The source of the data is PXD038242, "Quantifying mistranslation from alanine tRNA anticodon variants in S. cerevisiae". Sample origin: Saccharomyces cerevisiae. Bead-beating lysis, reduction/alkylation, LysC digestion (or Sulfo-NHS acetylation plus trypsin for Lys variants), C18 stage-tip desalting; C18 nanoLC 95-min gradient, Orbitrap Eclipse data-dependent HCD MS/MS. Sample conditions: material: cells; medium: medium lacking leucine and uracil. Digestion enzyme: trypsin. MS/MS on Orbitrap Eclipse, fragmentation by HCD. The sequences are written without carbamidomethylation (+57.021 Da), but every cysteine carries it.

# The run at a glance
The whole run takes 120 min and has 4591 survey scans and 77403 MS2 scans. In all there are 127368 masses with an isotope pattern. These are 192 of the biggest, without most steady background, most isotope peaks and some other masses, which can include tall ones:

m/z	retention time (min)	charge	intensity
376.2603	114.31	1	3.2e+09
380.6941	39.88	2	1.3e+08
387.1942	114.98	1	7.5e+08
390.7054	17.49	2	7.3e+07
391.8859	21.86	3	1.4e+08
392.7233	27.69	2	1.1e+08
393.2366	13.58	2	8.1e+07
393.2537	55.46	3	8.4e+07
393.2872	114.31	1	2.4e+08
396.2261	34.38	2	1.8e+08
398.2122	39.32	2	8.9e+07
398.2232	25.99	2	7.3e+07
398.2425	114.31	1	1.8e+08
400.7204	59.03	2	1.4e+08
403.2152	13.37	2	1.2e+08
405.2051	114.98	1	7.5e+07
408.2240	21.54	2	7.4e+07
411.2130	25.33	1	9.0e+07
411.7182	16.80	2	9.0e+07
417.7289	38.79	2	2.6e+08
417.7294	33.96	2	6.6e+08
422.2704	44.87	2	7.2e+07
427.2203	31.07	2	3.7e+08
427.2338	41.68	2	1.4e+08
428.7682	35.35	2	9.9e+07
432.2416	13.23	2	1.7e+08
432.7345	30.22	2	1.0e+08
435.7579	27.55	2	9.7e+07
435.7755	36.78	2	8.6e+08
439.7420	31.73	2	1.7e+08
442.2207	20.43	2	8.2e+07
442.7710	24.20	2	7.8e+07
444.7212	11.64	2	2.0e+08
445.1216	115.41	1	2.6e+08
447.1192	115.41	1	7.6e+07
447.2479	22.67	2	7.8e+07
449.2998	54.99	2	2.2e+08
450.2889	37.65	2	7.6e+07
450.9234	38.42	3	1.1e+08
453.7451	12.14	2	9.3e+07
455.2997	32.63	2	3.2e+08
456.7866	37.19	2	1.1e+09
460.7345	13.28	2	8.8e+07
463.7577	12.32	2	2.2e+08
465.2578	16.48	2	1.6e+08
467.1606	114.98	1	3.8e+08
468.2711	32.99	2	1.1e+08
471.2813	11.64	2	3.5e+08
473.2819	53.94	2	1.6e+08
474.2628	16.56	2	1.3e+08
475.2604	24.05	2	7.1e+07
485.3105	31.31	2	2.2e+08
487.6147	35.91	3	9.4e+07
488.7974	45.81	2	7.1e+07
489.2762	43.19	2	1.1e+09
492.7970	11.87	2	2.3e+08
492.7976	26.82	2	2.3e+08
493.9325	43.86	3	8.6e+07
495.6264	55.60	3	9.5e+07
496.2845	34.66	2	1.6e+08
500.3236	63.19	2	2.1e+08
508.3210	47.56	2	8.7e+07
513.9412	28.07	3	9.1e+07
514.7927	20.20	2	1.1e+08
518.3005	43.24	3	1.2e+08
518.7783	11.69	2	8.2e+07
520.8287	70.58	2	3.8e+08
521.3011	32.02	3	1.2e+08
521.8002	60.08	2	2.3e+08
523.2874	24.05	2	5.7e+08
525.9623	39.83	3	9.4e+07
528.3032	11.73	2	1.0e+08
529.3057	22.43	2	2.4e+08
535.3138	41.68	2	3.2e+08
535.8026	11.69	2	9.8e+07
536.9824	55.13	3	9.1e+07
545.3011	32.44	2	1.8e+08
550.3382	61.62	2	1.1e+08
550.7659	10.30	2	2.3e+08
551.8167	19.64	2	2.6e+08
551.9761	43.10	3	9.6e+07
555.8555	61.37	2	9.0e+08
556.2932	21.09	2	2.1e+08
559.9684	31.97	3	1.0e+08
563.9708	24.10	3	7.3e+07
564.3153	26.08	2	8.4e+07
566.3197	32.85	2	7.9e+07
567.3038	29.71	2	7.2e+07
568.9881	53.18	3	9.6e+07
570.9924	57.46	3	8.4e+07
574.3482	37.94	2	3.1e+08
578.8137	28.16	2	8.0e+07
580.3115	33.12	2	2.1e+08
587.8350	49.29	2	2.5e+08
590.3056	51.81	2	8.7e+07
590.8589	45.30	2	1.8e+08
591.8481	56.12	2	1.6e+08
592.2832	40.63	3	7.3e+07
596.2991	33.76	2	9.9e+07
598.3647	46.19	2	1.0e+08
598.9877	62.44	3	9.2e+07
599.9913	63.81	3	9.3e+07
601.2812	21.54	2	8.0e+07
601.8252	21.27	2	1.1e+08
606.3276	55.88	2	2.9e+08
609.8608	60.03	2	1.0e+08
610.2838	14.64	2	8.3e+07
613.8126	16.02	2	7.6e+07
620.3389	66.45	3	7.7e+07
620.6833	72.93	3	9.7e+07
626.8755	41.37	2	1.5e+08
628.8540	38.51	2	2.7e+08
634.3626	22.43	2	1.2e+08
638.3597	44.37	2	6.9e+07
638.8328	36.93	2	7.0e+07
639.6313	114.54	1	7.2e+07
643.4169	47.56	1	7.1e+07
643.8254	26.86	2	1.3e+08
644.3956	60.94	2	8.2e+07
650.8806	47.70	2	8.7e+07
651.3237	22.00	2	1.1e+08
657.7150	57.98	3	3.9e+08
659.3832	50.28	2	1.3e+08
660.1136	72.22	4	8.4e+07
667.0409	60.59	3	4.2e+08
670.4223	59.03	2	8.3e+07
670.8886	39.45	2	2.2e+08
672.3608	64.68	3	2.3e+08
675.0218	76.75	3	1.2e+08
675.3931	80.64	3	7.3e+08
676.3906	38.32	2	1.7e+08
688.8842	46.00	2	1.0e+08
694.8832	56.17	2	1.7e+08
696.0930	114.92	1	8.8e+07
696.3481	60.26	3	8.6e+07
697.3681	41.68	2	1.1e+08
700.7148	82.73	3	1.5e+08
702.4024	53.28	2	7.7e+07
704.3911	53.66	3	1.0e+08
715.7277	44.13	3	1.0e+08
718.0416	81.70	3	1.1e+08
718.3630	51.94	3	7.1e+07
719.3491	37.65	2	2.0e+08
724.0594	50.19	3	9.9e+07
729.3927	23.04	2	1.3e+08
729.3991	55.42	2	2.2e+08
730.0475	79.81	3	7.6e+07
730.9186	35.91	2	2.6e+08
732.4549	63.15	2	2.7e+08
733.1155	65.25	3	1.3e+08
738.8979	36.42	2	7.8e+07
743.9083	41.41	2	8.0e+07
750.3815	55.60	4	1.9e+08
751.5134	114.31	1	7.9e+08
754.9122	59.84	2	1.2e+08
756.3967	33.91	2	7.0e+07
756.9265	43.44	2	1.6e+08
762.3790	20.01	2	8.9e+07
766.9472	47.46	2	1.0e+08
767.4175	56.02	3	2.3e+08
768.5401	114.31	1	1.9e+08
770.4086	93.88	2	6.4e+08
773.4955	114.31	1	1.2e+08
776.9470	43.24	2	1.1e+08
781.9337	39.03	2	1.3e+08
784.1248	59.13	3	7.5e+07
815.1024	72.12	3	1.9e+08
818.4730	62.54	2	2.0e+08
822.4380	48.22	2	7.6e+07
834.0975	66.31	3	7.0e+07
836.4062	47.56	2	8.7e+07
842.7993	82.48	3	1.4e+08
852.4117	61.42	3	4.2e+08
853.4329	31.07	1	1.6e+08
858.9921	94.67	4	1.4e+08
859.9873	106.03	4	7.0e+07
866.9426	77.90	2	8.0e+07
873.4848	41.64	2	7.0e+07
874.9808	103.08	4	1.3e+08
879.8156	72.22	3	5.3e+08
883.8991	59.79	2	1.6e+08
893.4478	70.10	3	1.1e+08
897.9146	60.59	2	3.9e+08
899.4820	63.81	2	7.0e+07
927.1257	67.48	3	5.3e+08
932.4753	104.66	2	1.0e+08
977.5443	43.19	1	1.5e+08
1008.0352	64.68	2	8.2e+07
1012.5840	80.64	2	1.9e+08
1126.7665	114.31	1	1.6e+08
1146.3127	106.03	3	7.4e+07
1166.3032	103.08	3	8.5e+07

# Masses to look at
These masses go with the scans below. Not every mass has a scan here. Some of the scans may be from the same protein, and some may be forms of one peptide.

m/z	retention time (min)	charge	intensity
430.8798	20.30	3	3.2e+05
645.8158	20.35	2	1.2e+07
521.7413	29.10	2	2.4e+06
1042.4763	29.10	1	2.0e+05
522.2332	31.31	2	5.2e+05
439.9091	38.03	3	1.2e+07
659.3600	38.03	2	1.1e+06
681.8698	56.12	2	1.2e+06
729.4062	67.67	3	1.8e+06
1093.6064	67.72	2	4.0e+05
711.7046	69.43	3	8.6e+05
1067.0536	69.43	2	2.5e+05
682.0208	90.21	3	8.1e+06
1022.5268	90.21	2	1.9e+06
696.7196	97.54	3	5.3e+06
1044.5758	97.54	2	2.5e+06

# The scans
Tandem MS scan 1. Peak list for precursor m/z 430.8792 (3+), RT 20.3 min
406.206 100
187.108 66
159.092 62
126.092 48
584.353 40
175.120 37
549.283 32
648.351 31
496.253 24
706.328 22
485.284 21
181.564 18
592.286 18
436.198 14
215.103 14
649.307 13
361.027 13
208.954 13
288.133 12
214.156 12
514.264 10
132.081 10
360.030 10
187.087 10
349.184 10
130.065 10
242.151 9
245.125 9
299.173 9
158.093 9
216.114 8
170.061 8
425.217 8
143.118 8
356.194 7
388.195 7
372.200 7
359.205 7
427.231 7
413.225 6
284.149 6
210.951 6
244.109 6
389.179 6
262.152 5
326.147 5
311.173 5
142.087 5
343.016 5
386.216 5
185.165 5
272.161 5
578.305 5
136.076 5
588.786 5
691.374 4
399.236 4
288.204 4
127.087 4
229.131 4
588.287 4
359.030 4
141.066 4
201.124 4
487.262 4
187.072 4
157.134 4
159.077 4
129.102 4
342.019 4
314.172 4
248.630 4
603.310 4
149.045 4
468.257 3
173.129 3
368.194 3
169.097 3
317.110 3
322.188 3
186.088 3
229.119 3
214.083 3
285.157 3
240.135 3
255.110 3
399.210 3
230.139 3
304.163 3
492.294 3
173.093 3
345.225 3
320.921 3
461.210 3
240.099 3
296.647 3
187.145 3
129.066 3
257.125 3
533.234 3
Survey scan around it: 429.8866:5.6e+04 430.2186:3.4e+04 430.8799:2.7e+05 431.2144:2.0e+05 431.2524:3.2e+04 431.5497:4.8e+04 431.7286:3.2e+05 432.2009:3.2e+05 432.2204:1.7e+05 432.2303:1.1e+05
Ions assigned:
175.120	y1 +R
262.152	y2 +S
349.184	y3 +S
406.206	y4 +G
592.286	y5 +W
296.647	y5++
649.307	y6 +G
706.328	y7 +G
242.151	b2 +K[+42.0106]A
299.173	b3 +G
356.194	b4 +G
427.231	b5 +A
514.264	b6 +S
158.093	y1-NH3
245.125	y2-NH3
388.195	y4-H2O
288.133	y5-NH3++
496.253	b6-H2O
248.630	b6-H2O++
284.149	b7-H2O++
143.118	a1
214.156	a2
399.236	a5
129.066	int. AG
141.066	int. AS-H2O
159.077	int. AS
186.088	int. AGG
216.114	int. GW-CO
244.109	int. GW
257.125	int. AGGA
126.092	imm(K(ac)-NH3)
159.092	imm(W)
Potential peptides: {"K[+42.0106]AGGASAGGWGSSR": 0.98}
Protein: ATP-dependent RNA helicase DED1 (DED1, P06634)

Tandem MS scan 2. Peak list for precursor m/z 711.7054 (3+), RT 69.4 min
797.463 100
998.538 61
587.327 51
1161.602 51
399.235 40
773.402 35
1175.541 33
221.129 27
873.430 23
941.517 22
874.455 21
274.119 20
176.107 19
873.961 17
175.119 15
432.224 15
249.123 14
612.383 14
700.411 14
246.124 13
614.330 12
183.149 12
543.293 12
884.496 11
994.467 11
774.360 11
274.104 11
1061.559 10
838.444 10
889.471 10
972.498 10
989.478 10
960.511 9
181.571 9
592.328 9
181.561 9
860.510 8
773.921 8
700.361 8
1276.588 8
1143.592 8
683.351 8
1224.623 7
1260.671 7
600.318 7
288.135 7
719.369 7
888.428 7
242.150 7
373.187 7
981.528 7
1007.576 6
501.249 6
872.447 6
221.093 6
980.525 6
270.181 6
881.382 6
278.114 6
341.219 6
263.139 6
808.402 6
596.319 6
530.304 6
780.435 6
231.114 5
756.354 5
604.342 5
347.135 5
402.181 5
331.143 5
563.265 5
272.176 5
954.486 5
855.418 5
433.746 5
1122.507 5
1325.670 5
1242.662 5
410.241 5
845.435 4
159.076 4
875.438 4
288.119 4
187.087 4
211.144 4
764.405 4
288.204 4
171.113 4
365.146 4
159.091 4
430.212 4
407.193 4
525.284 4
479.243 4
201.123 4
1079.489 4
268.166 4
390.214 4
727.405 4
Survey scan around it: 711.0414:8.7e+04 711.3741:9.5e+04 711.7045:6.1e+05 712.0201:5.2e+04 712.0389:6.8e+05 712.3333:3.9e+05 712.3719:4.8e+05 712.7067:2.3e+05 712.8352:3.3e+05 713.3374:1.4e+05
Ions assigned:
175.119	y1 +R
288.204	y2 +L
530.304	y4 +NQ
587.327	y5 +G
700.411	y6 +I
797.463	y7 +P
399.235	y7++
884.496	y8 +S
941.517	y9 +G
998.538	y10 +G
1161.602	y11 +Y
1260.671	y12 +V
274.119	b2 +SW
373.187	b3 +V
543.293	b4 +K[+42.0106]
614.330	b5 +A
774.360	b6 +C
873.430	b7 +V
972.498	b8 +V
780.435	y7-NH3
433.746	y8-H2O++
980.525	y10-H2O
1143.592	y11-H2O
1242.662	y12-H2O
872.447	y16-NH3++
525.284	b4-H2O
596.319	b5-H2O
756.354	b6-H2O
855.418	b7-H2O
954.486	b8-H2O
246.124	a2
845.435	a7
171.113	int. IG
183.149	int. PI-CO
211.144	int. PI
221.093	int. YG
242.150	int. K[+42.0106]A
263.139	int. VY
268.166	int. PIG
270.181	int. VK[+42.0106]
278.114	int. YGG
331.143	int. ACV
341.219	int. VK[+42.0106]A
365.146	int. YGGS
402.181	int. K[+42.0106]AC
430.212	int. ACVV
501.249	int. VK[+42.0106]AC
159.091	imm(W)
981.528	y10-H2O iso1
Potential peptides: {"SWVK[+42.0106]ACVVYGGSPIGNQLR": 0.99}
Protein: ATP-dependent RNA helicase DED1 (DED1, P06634)

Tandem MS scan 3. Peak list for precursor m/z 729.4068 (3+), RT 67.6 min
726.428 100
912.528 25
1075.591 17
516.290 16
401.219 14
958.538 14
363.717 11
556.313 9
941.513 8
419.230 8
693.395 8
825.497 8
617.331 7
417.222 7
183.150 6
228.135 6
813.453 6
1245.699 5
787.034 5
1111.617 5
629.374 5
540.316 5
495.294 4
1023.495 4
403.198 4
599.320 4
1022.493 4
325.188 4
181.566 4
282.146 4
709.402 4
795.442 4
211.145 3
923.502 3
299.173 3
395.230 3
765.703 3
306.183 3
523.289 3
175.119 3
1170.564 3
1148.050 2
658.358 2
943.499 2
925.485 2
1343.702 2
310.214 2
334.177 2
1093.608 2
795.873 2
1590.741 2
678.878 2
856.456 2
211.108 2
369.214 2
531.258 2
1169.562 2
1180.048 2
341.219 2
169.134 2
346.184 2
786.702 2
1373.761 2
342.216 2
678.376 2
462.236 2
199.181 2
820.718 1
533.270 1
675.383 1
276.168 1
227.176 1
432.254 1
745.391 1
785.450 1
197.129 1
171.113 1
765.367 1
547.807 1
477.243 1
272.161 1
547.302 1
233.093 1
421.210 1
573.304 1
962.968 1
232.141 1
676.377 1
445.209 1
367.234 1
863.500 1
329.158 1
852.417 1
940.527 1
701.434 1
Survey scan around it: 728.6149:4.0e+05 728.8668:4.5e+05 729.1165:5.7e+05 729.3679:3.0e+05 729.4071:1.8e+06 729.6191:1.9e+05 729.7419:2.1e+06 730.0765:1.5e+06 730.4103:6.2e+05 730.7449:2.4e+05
Ions assigned:
175.119	y1 +R
232.141	y2 +G
346.184	y3 +N
417.222	y4 +A
629.374	y6 +IV
726.428	y7 +P
363.717	y7++
825.497	y8 +V
912.528	y9 +S
1075.591	y10 +Y
1245.699	y11 +K[+42.0106]
1373.761	y12 +Q
785.450	y14++ +PV
419.230	b3 +FTK[+42.0106]
617.331	b5 +PT
813.453	b7 +PV
941.513	b8 +Q
1111.617	b9 +K[+42.0106]
556.313	b9++
329.158	y3-NH3
709.402	y7-NH3
678.376	y12-H2O++
401.219	b3-H2O
599.320	b5-H2O
795.442	b7-H2O
923.502	b8-H2O
1093.608	b9-H2O
547.302	b9-H2O++
1343.702	b11-H2O
169.134	int. PV-CO
171.113	int. VA
183.150	int. PI-CO
197.129	int. PV
211.145	int. PI
228.135	int. VQ
272.161	int. TK[+42.0106]
299.173	int. QK[+42.0106]
306.183	int. K[+42.0106]Y-CO
310.214	int. VPI
325.188	int. PVQ
334.177	int. K[+42.0106]Y
369.214	int. TK[+42.0106]P
395.230	int. PTPV
403.198	int. K[+42.0106]YS-H2O
421.210	int. K[+42.0106]YS
462.236	int. QK[+42.0106]Y
495.294	int. PVQK[+42.0106]
523.289	int. PTPVQ
658.358	int. PVQK[+42.0106]Y
693.395	int. PTPVQK[+42.0106]
745.391	int. PVQK[+42.0106]YS
547.807	b9-H2O++ iso1
678.878	y12-H2O++ iso1
Potential peptides: {"FTK[+42.0106]PTPVQK[+42.0106]YSVPIVANGR": 0.85}
Protein: ATP-dependent RNA helicase DED1 (DED1, P06634)

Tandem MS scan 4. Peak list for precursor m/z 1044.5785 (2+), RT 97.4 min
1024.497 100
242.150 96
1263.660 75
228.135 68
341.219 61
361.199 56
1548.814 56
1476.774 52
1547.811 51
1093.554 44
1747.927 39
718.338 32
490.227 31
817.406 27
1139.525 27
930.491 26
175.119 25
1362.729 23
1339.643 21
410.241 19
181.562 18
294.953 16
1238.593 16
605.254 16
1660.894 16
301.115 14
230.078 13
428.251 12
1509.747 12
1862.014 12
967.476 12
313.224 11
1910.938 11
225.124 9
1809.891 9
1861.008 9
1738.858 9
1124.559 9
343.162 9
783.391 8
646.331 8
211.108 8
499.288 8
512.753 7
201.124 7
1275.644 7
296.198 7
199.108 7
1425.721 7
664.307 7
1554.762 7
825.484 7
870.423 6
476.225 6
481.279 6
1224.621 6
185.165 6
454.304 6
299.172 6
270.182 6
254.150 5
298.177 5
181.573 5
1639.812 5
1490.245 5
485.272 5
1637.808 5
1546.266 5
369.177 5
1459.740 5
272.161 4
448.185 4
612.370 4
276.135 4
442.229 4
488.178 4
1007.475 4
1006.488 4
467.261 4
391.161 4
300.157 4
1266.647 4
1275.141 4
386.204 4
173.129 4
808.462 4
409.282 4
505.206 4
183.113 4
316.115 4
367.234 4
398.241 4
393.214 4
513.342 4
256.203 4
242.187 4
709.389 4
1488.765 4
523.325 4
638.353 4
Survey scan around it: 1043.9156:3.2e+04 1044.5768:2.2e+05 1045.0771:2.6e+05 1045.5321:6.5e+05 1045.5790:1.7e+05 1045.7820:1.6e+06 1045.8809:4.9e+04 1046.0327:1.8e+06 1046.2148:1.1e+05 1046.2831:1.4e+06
Ions assigned:
175.119	y1 +R
490.227	y4 +EAD
605.254	y5 +D
718.338	y6 +L
817.406	y7 +V
930.491	y8 +L
1093.554	y9 +Y
1263.660	y10 +K[+42.0106]
1362.729	y11 +V
1476.774	y12 +N
1547.811	y13 +A
1660.894	y14 +L
1747.927	y15 +S
1861.008	y16 +I
228.135	b2 +GK[+42.0106]
341.219	b3 +I
428.251	b4 +S
612.370	b6 +LA
825.484	b8 +NV
1459.740	y12-NH3
211.108	b2-NH3
410.241	b4-H2O
523.325	b5-H2O
709.389	b7-NH3
808.462	b8-NH3
313.224	a3
173.129	int. IS-CO
183.113	int. IS-H2O
201.124	int. IS
242.187	int. VK[+42.0106]-CO
254.150	int. SLA-H2O
270.182	int. VK[+42.0106]
272.161	int. SLA
299.172	int. LAN
316.115	int. DEA
386.204	int. SLAN
398.241	int. LANV
1548.814	y13 iso1
1862.014	y16 iso1
Potential peptides: {"GK[+42.0106]ISLANVK[+42.0106]YLVLDEADR": 0.90}
Protein: ATP-dependent RNA helicase DED1 (DED1, P06634)

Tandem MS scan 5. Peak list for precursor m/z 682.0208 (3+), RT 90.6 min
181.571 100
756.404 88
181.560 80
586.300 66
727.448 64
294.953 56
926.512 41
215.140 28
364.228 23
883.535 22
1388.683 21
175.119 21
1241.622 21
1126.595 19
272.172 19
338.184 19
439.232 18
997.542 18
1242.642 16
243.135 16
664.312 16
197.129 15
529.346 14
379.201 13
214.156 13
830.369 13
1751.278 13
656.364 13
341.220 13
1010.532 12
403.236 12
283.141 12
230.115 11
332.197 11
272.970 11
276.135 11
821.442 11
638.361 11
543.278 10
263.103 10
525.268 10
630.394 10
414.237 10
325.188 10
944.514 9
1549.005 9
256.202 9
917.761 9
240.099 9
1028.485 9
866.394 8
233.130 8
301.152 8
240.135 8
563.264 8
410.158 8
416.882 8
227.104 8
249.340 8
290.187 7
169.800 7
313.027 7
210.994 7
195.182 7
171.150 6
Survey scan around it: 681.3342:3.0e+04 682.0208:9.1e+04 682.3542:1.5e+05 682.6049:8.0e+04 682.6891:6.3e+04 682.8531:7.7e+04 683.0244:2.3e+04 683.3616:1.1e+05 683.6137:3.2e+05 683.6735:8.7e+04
Ions assigned:
175.119	y1 +R
338.184	y2 +Y
439.232	y3 +T
586.300	y4 +F
756.404	y5 +K[+42.0106]
926.512	y6 +K[+42.0106]
997.542	y7 +A
1126.595	y8 +E
1241.622	y9 +D
1388.683	y10 +F
243.135	b2 +EL
543.278	b5 +ATQ
656.364	b6 +I
525.268	b5-H2O
215.140	a2
283.141	int. ATQ-H2O
301.152	int. ATQ
414.237	int. LATQ
Potential peptides: {"ELATQIFDEAK[+42.0106]K[+42.0106]FTYR": 0.90}
Protein: ATP-dependent RNA helicase DED1 (DED1, P06634)

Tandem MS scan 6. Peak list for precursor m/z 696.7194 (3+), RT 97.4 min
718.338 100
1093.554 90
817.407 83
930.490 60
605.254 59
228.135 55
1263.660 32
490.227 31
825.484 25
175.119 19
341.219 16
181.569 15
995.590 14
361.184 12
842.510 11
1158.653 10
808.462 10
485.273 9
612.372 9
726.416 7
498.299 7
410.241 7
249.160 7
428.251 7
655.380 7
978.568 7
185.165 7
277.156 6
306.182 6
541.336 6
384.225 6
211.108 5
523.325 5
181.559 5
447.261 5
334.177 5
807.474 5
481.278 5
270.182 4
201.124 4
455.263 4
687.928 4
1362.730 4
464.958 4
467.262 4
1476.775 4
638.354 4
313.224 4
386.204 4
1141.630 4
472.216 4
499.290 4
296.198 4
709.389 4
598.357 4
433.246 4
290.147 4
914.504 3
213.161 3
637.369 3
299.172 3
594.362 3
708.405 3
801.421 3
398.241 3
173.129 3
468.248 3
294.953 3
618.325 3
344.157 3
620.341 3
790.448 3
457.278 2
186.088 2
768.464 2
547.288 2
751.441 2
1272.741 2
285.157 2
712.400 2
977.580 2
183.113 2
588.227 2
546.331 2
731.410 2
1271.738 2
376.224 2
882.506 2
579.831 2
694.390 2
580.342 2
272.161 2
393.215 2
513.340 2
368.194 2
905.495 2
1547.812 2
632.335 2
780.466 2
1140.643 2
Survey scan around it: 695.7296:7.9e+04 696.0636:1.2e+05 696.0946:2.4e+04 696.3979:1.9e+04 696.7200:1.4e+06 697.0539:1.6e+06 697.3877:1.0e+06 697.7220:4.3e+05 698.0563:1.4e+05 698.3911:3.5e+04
The same neutral mass as scan 4, at another charge and at about the same time. Recurring here: that scan's y6, y7, y8, y9, y10, y11, y12 and y13.
Ions assigned:
175.119	y1 +R
290.147	y2 +D
361.184	y3 +A
490.227	y4 +E
605.254	y5 +D
718.338	y6 +L
817.407	y7 +V
930.490	y8 +L
1093.554	y9 +Y
1263.660	y10 +K[+42.0106]
632.335	y10++
1362.730	y11 +V
1476.775	y12 +N
1547.812	y13 +A
228.135	b2 +GK[+42.0106]
341.219	b3 +I
428.251	b4 +S
541.336	b5 +L
612.372	b6 +A
726.416	b7 +N
825.484	b8 +V
995.590	b9 +K[+42.0106]
498.299	b9++
1158.653	b10 +Y
579.831	b10++
1271.738	b11 +L
344.157	y3-NH3
472.216	y4-H2O
588.227	y5-NH3
211.108	b2-NH3
410.241	b4-H2O
523.325	b5-H2O
594.362	b6-H2O
708.405	b7-H2O
709.389	b7-NH3
807.474	b8-H2O
808.462	b8-NH3
977.580	b9-H2O
978.568	b9-NH3
1140.643	b10-H2O
1141.630	b10-NH3
313.224	a3
513.340	a5
173.129	int. IS-CO
183.113	int. IS-H2O
185.165	int. LV-CO
186.088	int. AN
201.124	int. IS
213.161	int. LV
249.160	int. YL-CO
270.182	int. VK[+42.0106]
272.161	int. SLA
277.156	int. YL
285.157	int. ANV
299.172	int. LAN
306.182	int. K[+42.0106]Y-CO
334.177	int. K[+42.0106]Y
376.224	int. YLV
384.225	int. NVK[+42.0106]
386.204	int. SLAN
398.241	int. LANV
433.246	int. VK[+42.0106]Y
447.261	int. K[+42.0106]YL
455.263	int. ANVK[+42.0106]
546.331	int. VK[+42.0106]YL
547.288	int. NVK[+42.0106]Y
1272.741	b11 iso1
Potential peptides: {"GK[+42.0106]ISLANVK[+42.0106]YLVLDEADR": 0.85}
Protein: ATP-dependent RNA helicase DED1 (DED1, P06634)

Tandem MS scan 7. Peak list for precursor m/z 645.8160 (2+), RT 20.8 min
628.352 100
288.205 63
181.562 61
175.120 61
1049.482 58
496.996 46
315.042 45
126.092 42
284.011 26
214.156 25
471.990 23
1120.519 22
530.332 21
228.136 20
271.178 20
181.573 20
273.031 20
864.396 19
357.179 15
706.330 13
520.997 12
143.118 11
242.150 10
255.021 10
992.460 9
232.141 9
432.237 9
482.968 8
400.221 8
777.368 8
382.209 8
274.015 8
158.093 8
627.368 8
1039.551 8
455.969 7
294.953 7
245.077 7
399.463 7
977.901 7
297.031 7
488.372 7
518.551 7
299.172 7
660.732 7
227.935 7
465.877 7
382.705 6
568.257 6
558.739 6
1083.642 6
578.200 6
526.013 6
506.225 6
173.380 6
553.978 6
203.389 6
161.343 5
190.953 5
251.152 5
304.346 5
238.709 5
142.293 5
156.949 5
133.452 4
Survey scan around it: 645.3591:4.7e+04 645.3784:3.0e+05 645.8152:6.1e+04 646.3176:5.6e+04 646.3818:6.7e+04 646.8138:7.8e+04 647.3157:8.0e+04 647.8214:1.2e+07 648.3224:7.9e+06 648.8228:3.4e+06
Same neutral mass as scan 1, in a different charge state. Shared peaks include that scan's b2, b3, y1 and y7.
Ions assigned:
175.120	y1 +R
706.330	y7
777.368	y8 +A
864.396	y9 +S
992.460	y11 +GA
1049.482	y12 +G
1120.519	y13 +A
242.150	b2 +K[+42.0106]A
299.172	b3 +G
158.093	y1-NH3
143.118	a1
214.156	a2
271.178	a3
126.092	imm(K(ac)-NH3)
Potential peptides: {"K[+42.0106]AGGASAGGWGSSR": 0.95}
Protein: ATP-dependent RNA helicase DED1 (DED1, P06634)

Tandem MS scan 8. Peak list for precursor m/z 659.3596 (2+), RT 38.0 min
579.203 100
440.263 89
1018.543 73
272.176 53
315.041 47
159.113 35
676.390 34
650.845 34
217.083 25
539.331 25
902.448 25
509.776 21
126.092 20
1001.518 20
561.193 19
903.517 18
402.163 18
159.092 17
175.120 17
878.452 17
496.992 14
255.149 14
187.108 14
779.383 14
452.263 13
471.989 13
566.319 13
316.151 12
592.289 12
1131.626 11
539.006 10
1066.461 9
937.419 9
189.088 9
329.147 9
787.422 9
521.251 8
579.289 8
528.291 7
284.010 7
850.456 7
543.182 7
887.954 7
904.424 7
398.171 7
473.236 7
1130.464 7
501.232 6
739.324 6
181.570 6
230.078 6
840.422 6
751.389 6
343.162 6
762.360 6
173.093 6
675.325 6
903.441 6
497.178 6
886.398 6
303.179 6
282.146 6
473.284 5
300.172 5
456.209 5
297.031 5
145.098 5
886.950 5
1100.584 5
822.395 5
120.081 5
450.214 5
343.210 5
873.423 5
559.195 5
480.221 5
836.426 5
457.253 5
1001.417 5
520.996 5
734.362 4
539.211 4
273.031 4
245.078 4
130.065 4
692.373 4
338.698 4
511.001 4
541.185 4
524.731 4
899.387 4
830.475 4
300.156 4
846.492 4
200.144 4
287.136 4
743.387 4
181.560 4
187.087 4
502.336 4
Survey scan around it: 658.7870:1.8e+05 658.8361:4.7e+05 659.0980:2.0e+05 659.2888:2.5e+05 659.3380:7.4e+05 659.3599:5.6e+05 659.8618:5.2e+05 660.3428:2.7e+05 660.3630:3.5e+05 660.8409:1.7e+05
Ions assigned:
175.120	y1 +R
343.210	y3 +AP
440.263	y4 +P
539.331	y5 +V
676.390	y6 +H
338.698	y6++
846.492	y7 +K[+42.0106]
903.517	y8 +G
452.263	y8++
1018.543	y9 +D
509.776	y9++
1131.626	y10 +I
566.319	y10++
300.172	b2 +WI
779.383	b6
878.452	b7 +V
255.149	y2-NH3
1001.518	y9-NH3
762.360	b6-NH3
751.389	a6
850.456	a7
650.845	p-NH3++
343.162	int. DGK[+42.0106]
480.221	int. DGK[+42.0106]H
126.092	imm(K(ac)-NH3)
159.092	imm(W)
Potential peptides: {"WIDGK[+42.0106]HVPAPR": 0.99}
Protein: ATP-dependent RNA helicase DED1 (DED1, P06634)

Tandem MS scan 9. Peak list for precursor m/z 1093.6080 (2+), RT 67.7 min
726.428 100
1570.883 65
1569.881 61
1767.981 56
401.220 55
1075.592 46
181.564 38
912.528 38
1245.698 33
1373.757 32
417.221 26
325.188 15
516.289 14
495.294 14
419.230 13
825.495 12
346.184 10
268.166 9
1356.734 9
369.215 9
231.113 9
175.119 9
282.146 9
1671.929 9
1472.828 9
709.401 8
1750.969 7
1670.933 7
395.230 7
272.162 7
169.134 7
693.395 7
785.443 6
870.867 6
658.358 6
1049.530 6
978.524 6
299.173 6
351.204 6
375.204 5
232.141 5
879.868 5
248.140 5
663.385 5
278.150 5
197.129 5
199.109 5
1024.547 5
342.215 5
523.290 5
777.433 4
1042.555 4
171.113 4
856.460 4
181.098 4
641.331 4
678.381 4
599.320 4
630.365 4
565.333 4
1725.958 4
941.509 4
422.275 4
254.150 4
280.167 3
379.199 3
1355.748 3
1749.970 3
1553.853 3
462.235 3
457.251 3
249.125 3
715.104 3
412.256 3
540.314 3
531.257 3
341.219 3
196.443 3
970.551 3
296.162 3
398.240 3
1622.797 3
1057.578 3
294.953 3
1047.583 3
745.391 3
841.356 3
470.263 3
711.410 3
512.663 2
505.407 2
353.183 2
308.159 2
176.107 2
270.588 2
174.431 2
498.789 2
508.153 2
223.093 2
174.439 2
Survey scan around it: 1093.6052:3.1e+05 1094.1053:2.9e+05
Same neutral mass as scan 3, at another charge and at about the same time. Shared peaks include scan 3's y4, y7, y8, y9, y10, y11, y12 and y14++.
Ions assigned:
175.119	y1 +R
232.141	y2 +G
346.184	y3 +N
417.221	y4 +A
726.428	y7 +PIV
825.495	y8 +V
912.528	y9 +S
1075.592	y10 +Y
1245.698	y11 +K[+42.0106]
1373.757	y12 +Q
1472.828	y13 +V
1569.881	y14 +P
785.443	y14++
1767.981	y16 +PT
249.125	b2 +FT
419.230	b3 +K[+42.0106]
516.289	b4 +P
941.509	b8
1670.933	b14
709.401	y7-NH3
1057.578	y10-H2O
1355.748	y12-H2O
1356.734	y12-NH3
678.381	y12-H2O++
1749.970	y16-H2O
231.113	b2-H2O
401.220	b3-H2O
599.320	b5-H2O
169.134	int. PV-CO
171.113	int. VA
181.098	int. PT-H2O
197.129	int. PV
199.109	int. PT
254.150	int. TK[+42.0106]-H2O
268.166	int. K[+42.0106]P
272.162	int. TK[+42.0106]
278.150	int. PTP-H2O
296.162	int. PTP
299.173	int. QK[+42.0106]
325.188	int. PVQ
351.204	int. TK[+42.0106]P-H2O
369.215	int. TK[+42.0106]P
395.230	int. PTPV
398.240	int. VQK[+42.0106]
462.235	int. QK[+42.0106]Y
470.263	int. TK[+42.0106]PT
495.294	int. PVQK[+42.0106]
523.290	int. PTPVQ
658.358	int. PVQK[+42.0106]Y
693.395	int. PTPVQK[+42.0106]
745.391	int. PVQK[+42.0106]YS
1570.883	y14 iso1
1671.929	b14 iso1
Potential peptides: {"FTK[+42.0106]PTPVQK[+42.0106]YSVPIVANGR": 0.90}
Protein: ATP-dependent RNA helicase DED1 (DED1, P06634)

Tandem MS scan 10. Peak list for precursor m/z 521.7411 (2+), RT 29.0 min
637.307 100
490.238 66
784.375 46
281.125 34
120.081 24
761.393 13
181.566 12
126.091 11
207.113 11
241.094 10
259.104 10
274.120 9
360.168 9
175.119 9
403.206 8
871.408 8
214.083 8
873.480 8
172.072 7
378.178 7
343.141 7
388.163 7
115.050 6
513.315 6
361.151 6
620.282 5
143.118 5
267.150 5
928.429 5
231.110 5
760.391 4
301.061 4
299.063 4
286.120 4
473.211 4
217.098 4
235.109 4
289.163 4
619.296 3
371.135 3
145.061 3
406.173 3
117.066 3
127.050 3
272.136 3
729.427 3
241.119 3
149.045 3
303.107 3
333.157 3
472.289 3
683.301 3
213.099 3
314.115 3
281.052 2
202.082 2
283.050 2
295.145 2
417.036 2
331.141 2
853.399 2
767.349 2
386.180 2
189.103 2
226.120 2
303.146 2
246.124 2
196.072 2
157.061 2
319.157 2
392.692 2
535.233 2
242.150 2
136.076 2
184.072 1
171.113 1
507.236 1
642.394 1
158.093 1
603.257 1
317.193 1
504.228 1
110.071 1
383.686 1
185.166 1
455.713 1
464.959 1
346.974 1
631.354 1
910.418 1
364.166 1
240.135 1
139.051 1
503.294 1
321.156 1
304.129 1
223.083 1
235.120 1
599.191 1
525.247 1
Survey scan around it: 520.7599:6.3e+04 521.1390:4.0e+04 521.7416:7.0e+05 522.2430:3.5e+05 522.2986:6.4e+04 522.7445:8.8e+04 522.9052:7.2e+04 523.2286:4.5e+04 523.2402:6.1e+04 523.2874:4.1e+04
Ions assigned:
175.119	y1 +R
289.163	y2 +N
403.206	y3 +N
490.238	y4 +S
637.307	y5 +F
319.157	y5++
784.375	y6 +F
392.692	y6++
871.408	y7 +S
928.429	y8 +G
115.050	b2 +GG
172.072	b3 +G
259.104	b4 +S
406.173	b5 +F
158.093	y1-NH3
272.136	y2-NH3
386.180	y3-NH3
473.211	y4-NH3
619.296	y5-H2O
620.282	y5-NH3
767.349	y6-NH3
383.686	y6-H2O++
853.399	y7-H2O
910.418	y8-H2O
455.713	y8-H2O++
241.094	b4-H2O
388.163	b5-H2O
535.233	b6-H2O
231.110	a4
378.178	a5
117.066	int. GS-CO
127.050	int. GS-H2O
145.061	int. GS
184.072	int. SN-H2O
202.082	int. SN
207.113	int. SF-CO
217.098	int. SF-H2O
235.109	int. SF
267.150	int. FF-CO
295.145	int. FF
120.081	imm(F)
Potential peptides: {"GGGSFFSNNR": 0.99}
Protein: ATP-dependent RNA helicase DED1 (DED1, P06634)

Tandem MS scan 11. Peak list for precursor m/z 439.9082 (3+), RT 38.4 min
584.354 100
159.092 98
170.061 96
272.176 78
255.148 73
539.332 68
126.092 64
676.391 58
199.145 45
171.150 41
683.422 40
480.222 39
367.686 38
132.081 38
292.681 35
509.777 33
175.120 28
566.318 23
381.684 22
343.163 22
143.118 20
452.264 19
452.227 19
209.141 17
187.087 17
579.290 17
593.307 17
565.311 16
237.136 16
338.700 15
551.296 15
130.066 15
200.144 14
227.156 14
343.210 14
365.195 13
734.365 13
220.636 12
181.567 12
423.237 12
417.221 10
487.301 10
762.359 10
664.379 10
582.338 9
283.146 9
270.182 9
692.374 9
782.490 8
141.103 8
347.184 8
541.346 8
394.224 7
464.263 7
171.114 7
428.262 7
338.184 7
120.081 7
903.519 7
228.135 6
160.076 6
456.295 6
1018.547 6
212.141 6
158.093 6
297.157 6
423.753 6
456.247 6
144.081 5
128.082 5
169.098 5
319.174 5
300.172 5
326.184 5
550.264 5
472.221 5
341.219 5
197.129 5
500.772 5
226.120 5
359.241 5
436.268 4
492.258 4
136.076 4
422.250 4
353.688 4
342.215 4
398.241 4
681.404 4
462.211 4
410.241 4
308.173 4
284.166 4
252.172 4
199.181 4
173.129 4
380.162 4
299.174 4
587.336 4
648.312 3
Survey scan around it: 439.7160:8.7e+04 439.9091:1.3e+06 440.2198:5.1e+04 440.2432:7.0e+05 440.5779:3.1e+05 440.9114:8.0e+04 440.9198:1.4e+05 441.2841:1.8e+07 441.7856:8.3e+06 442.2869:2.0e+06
Same neutral mass as scan 8, at another charge and at about the same time. Recurring here: scan 8's y5, y6, y6++, y8, y8++, y9, y9++ and y10++.
Ions assigned:
175.120	y1 +R
272.176	y2 +P
343.210	y3 +A
220.636	y4++ +P
539.332	y5 +V
676.391	y6 +H
338.700	y6++
423.753	y7++ +K[+42.0106]
903.519	y8 +G
452.264	y8++
1018.547	y9 +D
509.777	y9++
566.318	y10++ +I
300.172	b2 +WI
472.221	b4 +DG
158.093	y1-NH3
255.148	y2-NH3
326.184	y3-NH3
422.250	y4-H2O
423.237	y4-NH3
500.772	y9-H2O++
762.359	b6-NH3
381.684	b6-NH3++
343.163	int. DGK[+42.0106]
365.195	int. GK[+42.0106]H
456.247	int. IDGK[+42.0106]
464.263	int. GK[+42.0106]HV
480.222	int. DGK[+42.0106]H
126.092	imm(K(ac)-NH3)
143.118	imm(K(ac))
159.092	imm(W)
Potential peptides: {"WIDGK[+42.0106]HVPAPR": 0.99}
Protein: ATP-dependent RNA helicase DED1 (DED1, P06634)

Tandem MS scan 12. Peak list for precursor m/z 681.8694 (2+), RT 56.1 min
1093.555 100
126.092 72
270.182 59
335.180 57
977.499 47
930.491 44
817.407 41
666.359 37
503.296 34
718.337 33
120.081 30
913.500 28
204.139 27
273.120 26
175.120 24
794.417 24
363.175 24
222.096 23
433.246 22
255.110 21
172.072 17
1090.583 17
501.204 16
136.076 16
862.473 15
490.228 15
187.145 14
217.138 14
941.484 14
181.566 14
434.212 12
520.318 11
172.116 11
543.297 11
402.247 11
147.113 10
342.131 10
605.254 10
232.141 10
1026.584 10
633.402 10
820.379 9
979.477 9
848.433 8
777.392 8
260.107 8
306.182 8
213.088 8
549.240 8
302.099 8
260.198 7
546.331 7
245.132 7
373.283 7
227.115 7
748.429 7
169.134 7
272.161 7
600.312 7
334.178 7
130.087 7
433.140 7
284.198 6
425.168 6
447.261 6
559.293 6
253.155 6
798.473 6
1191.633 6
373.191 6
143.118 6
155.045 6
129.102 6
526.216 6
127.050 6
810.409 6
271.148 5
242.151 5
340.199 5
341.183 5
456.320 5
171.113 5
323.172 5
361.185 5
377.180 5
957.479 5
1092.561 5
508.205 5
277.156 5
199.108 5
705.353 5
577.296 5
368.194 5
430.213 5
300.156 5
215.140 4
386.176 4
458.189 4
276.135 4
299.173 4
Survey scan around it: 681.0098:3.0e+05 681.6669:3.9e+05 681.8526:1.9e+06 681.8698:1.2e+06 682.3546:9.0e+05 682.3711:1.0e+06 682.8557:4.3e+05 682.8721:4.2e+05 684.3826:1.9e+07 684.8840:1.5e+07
Against scan 6, the neutral mass is about 725.41 Da lighter. Recurring here: that scan's y1, y3, y4, y5, y6, y7, y8 and y9. Shifted by that mass: scan 6's b9 to 270.182 (b2 here), b10 to 433.246 (b3 here), b11 to 546.331 (b4 here).
Ions assigned:
175.120	y1 +R
361.185	y3 +AD
490.228	y4 +E
605.254	y5 +D
718.337	y6 +L
817.407	y7 +V
930.491	y8 +L
1093.555	y9 +Y
270.182	b2 +VK[+42.0106]
433.246	b3 +Y
546.331	b4 +L
273.120	y2-NH3
253.155	b2-NH3
447.261	int. K[+42.0106]YL
126.092	imm(K(ac)-NH3)
136.076	imm(Y)
143.118	imm(K(ac))
Potential peptides: {"VK[+42.0106]YLVLDEADR": 0.99}
Protein: ATP-dependent RNA helicase DED1 (DED1, P06634)

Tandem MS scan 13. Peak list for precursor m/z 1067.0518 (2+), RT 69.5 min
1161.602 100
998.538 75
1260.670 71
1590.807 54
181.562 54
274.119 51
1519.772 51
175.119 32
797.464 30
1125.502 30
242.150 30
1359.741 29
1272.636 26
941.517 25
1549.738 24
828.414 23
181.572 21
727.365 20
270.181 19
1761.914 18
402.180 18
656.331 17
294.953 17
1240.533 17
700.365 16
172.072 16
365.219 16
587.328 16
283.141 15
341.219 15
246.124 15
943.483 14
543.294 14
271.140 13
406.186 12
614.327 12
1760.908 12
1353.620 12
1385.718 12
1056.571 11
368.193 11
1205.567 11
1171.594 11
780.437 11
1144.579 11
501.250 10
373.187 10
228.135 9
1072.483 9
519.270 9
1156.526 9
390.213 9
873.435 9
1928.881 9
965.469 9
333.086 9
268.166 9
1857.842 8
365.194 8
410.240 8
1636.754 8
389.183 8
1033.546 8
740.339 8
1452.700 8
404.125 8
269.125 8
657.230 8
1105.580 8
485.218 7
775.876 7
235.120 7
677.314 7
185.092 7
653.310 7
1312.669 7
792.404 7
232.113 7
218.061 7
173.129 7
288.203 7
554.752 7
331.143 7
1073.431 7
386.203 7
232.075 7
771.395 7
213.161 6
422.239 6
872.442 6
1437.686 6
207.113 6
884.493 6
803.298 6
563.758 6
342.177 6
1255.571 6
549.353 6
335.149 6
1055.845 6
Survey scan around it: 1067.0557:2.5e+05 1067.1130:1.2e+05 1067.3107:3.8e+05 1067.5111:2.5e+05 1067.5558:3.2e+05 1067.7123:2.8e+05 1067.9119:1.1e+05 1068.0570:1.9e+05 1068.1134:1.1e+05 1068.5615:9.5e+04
Same neutral mass as scan 2, in a different charge state and at about the same time. Recurring here: scan 2's y2, y5, y7, y8, y9, y10, y11 and y12.
Ions assigned:
175.119	y1 +R
288.203	y2 +L
587.328	y5 +GNQ
797.464	y7 +PI
884.493	y8 +S
941.517	y9 +G
998.538	y10 +G
1161.602	y11 +Y
1260.670	y12 +V
1359.741	y13 +V
1519.772	y14 +C
1590.807	y15 +A
1760.908	y16 +K[+42.0106]
274.119	b2 +SW
373.187	b3 +V
543.294	b4 +K[+42.0106]
614.327	b5 +A
873.435	b7 +CV
780.437	y7-NH3
1144.579	y11-NH3
872.442	y16-NH3++
246.124	a2
172.072	int. GN
185.092	int. SP
232.075	int. AC
242.150	int. K[+42.0106]A
268.166	int. PIG
270.181	int. VK[+42.0106]
331.143	int. ACV
341.219	int. VK[+42.0106]A
402.180	int. K[+42.0106]AC
501.250	int. VK[+42.0106]AC
1761.914	y16 iso1
Potential peptides: {"SWVK[+42.0106]ACVVYGGSPIGNQLR": 0.99}
Protein: ATP-dependent RNA helicase DED1 (DED1, P06634)

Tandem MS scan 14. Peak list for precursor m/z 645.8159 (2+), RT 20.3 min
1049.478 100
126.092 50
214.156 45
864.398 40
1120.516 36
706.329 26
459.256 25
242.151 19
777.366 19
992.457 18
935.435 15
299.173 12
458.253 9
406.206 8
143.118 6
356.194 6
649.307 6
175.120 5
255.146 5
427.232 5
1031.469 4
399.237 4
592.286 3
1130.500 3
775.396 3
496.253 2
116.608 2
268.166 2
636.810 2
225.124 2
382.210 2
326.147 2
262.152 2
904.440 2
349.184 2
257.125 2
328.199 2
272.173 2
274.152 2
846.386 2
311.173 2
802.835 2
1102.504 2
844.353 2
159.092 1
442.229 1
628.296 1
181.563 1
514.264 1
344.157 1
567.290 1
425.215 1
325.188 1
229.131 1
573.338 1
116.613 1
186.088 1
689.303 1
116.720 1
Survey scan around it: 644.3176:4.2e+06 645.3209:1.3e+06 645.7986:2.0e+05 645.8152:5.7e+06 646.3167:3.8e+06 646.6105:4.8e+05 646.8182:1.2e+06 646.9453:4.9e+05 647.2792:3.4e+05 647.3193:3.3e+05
The same precursor as scan 7. The peaks in common include that scan's b3, y1, y7, y8, y9, y11, y12 and y13.
Ions assigned:
175.120	y1 +R
262.152	y2 +S
349.184	y3 +S
406.206	y4 +G
592.286	y5 +W
649.307	y6 +G
706.329	y7 +G
777.366	y8 +A
864.398	y9 +S
935.435	y10 +A
992.457	y11 +G
1049.478	y12 +G
1120.516	y13 +A
242.151	b2 +K[+42.0106]A
299.173	b3 +G
356.194	b4 +G
427.232	b5 +A
514.264	b6 +S
689.303	y7-NH3
846.386	y9-H2O
1031.469	y12-H2O
1102.504	y13-H2O
225.124	b2-NH3
496.253	b6-H2O
567.290	b7-H2O
143.118	a1
214.156	a2
328.199	a4
399.237	a5
636.810	p-H2O++
186.088	int. AGG
257.125	int. AGGA
126.092	imm(K(ac)-NH3)
159.092	imm(W)
Potential peptides: {"K[+42.0106]AGGASAGGWGSSR": 0.99}
Protein: ATP-dependent RNA helicase DED1 (DED1, P06634)

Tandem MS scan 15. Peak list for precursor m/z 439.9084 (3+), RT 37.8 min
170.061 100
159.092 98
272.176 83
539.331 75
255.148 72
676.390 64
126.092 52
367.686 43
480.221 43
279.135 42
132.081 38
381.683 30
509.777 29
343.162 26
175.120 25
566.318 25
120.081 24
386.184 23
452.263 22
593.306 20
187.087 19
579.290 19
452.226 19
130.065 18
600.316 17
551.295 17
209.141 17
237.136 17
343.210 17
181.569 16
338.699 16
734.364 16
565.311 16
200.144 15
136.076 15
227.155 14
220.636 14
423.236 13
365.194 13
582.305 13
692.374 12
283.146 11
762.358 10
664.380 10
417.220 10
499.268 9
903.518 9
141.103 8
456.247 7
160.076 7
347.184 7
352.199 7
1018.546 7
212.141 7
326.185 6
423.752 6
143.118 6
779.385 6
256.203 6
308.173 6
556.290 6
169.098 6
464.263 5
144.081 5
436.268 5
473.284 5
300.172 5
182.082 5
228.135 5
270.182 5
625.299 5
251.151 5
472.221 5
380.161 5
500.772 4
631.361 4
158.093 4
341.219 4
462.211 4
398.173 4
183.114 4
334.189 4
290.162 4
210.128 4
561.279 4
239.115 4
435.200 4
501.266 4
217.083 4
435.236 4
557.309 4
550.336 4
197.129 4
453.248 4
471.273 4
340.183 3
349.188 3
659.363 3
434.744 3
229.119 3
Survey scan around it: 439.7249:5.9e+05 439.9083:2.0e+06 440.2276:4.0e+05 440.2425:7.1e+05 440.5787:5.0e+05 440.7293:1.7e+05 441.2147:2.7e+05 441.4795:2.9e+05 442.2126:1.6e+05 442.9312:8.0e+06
Same precursor as scan 11. Shared peaks include scan 11's y6, y6++, y7++, y8, y8++, y9, y9++ and y10++.
Ions assigned:
175.120	y1 +R
272.176	y2 +P
343.210	y3 +A
220.636	y4++ +P
539.331	y5 +V
676.390	y6 +H
338.699	y6++
423.752	y7++ +K[+42.0106]
903.518	y8 +G
452.263	y8++
1018.546	y9 +D
509.777	y9++
566.318	y10++ +I
300.172	b2 +WI
472.221	b4 +DG
779.385	b6 +K[+42.0106]H
158.093	y1-NH3
255.148	y2-NH3
326.185	y3-NH3
423.236	y4-NH3
659.363	y6-NH3
500.772	y9-H2O++
501.266	y9-NH3++
557.309	y10-H2O++
625.299	b5-NH3
762.358	b6-NH3
381.683	b6-NH3++
141.103	int. PA-CO
169.098	int. PA
197.129	int. VP
209.141	int. HV-CO
228.135	int. GK[+42.0106]
229.119	int. ID
237.136	int. HV
308.173	int. K[+42.0106]H
334.189	int. HVP
343.162	int. DGK[+42.0106]
365.194	int. GK[+42.0106]H
456.247	int. IDGK[+42.0106]
464.263	int. GK[+42.0106]HV
480.221	int. DGK[+42.0106]H
126.092	imm(K(ac)-NH3)
143.118	imm(K(ac))
159.092	imm(W)
Potential peptides: {"WIDGK[+42.0106]HVPAPR": 0.99}
Protein: ATP-dependent RNA helicase DED1 (DED1, P06634)

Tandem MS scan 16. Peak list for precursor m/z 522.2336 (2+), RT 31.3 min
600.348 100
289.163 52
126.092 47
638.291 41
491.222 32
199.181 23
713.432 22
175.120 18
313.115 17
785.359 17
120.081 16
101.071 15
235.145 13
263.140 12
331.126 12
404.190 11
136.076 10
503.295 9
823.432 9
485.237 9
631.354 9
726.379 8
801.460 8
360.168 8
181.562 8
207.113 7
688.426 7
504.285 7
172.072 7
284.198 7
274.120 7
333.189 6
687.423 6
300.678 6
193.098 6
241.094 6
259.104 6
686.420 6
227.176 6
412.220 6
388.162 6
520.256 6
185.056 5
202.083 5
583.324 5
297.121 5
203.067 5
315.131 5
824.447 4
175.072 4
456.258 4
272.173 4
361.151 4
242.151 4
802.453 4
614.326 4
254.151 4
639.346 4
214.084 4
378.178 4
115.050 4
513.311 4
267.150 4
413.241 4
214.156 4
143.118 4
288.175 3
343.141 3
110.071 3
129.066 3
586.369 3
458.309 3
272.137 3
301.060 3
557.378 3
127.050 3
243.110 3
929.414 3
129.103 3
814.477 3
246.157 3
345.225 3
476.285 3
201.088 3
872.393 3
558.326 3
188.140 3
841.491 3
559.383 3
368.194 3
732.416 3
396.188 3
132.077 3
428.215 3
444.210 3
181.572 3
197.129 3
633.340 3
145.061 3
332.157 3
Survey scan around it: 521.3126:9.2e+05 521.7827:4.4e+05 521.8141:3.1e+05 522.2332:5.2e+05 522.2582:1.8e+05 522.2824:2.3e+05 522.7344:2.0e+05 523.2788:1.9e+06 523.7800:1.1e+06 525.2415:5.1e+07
Relative to scan 10, this peptide measures about 0.99 Da heavier. Shared peaks include that scan's b2, b3, b4, y1 and y2. Shifted by that mass: scan 10's y3 to 404.190, y4 to 491.222, y5 to 638.291, y6 to 785.359, y7 to 872.393.
Ions assigned:
175.120	y1 +R
289.163	y2 +N
404.190	y3 +N[+0.9840]
491.222	y4 +S
638.291	y5 +F
785.359	y6 +F
872.393	y7 +S
929.414	y8 +G
115.050	b2 +GG
172.072	b3 +G
259.104	b4 +S
272.137	y2-NH3
241.094	b4-H2O
388.162	b5-H2O
202.083	int. GGS
120.081	imm(F)
Potential peptides: {"GGGSFFSN[+0.9840]NR": 0.99}
Protein: ATP-dependent RNA helicase DED1 (DED1, P06634)

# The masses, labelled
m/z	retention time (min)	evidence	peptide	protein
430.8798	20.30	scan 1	K[+42.0106]AGGASAGGWGSSR	DED1
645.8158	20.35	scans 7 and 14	K[+42.0106]AGGASAGGWGSSR	DED1
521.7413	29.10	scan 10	GGGSFFSNNR	DED1
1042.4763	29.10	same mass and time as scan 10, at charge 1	GGGSFFSNNR	DED1
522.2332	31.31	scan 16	GGGSFFSN[+0.9840]NR	DED1
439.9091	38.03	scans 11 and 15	WIDGK[+42.0106]HVPAPR	DED1
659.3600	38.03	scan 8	WIDGK[+42.0106]HVPAPR	DED1
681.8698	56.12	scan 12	VK[+42.0106]YLVLDEADR	DED1
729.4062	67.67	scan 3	FTK[+42.0106]PTPVQK[+42.0106]YSVPIVANGR	DED1
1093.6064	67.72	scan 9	FTK[+42.0106]PTPVQK[+42.0106]YSVPIVANGR	DED1
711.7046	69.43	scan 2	SWVK[+42.0106]ACVVYGGSPIGNQLR	DED1
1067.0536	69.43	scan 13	SWVK[+42.0106]ACVVYGGSPIGNQLR	DED1
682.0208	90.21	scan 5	ELATQIFDEAK[+42.0106]K[+42.0106]FTYR	DED1
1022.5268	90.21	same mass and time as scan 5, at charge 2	ELATQIFDEAK[+42.0106]K[+42.0106]FTYR	DED1
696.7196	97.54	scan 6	GK[+42.0106]ISLANVK[+42.0106]YLVLDEADR	DED1
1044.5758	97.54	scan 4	GK[+42.0106]ISLANVK[+42.0106]YLVLDEADR	DED1

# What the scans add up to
- Scans 1, 2, 3, 4, 5, 6, 7, 8, 9, 10, 11, 12, 13, 14, 15 and 16: 8 peptides of ATP-dependent RNA helicase DED1 (DED1, P06634). These scans cover residues 52-61, 88-98, 162-180, 236-270, 293-310 and 558-571 of its 604 residues.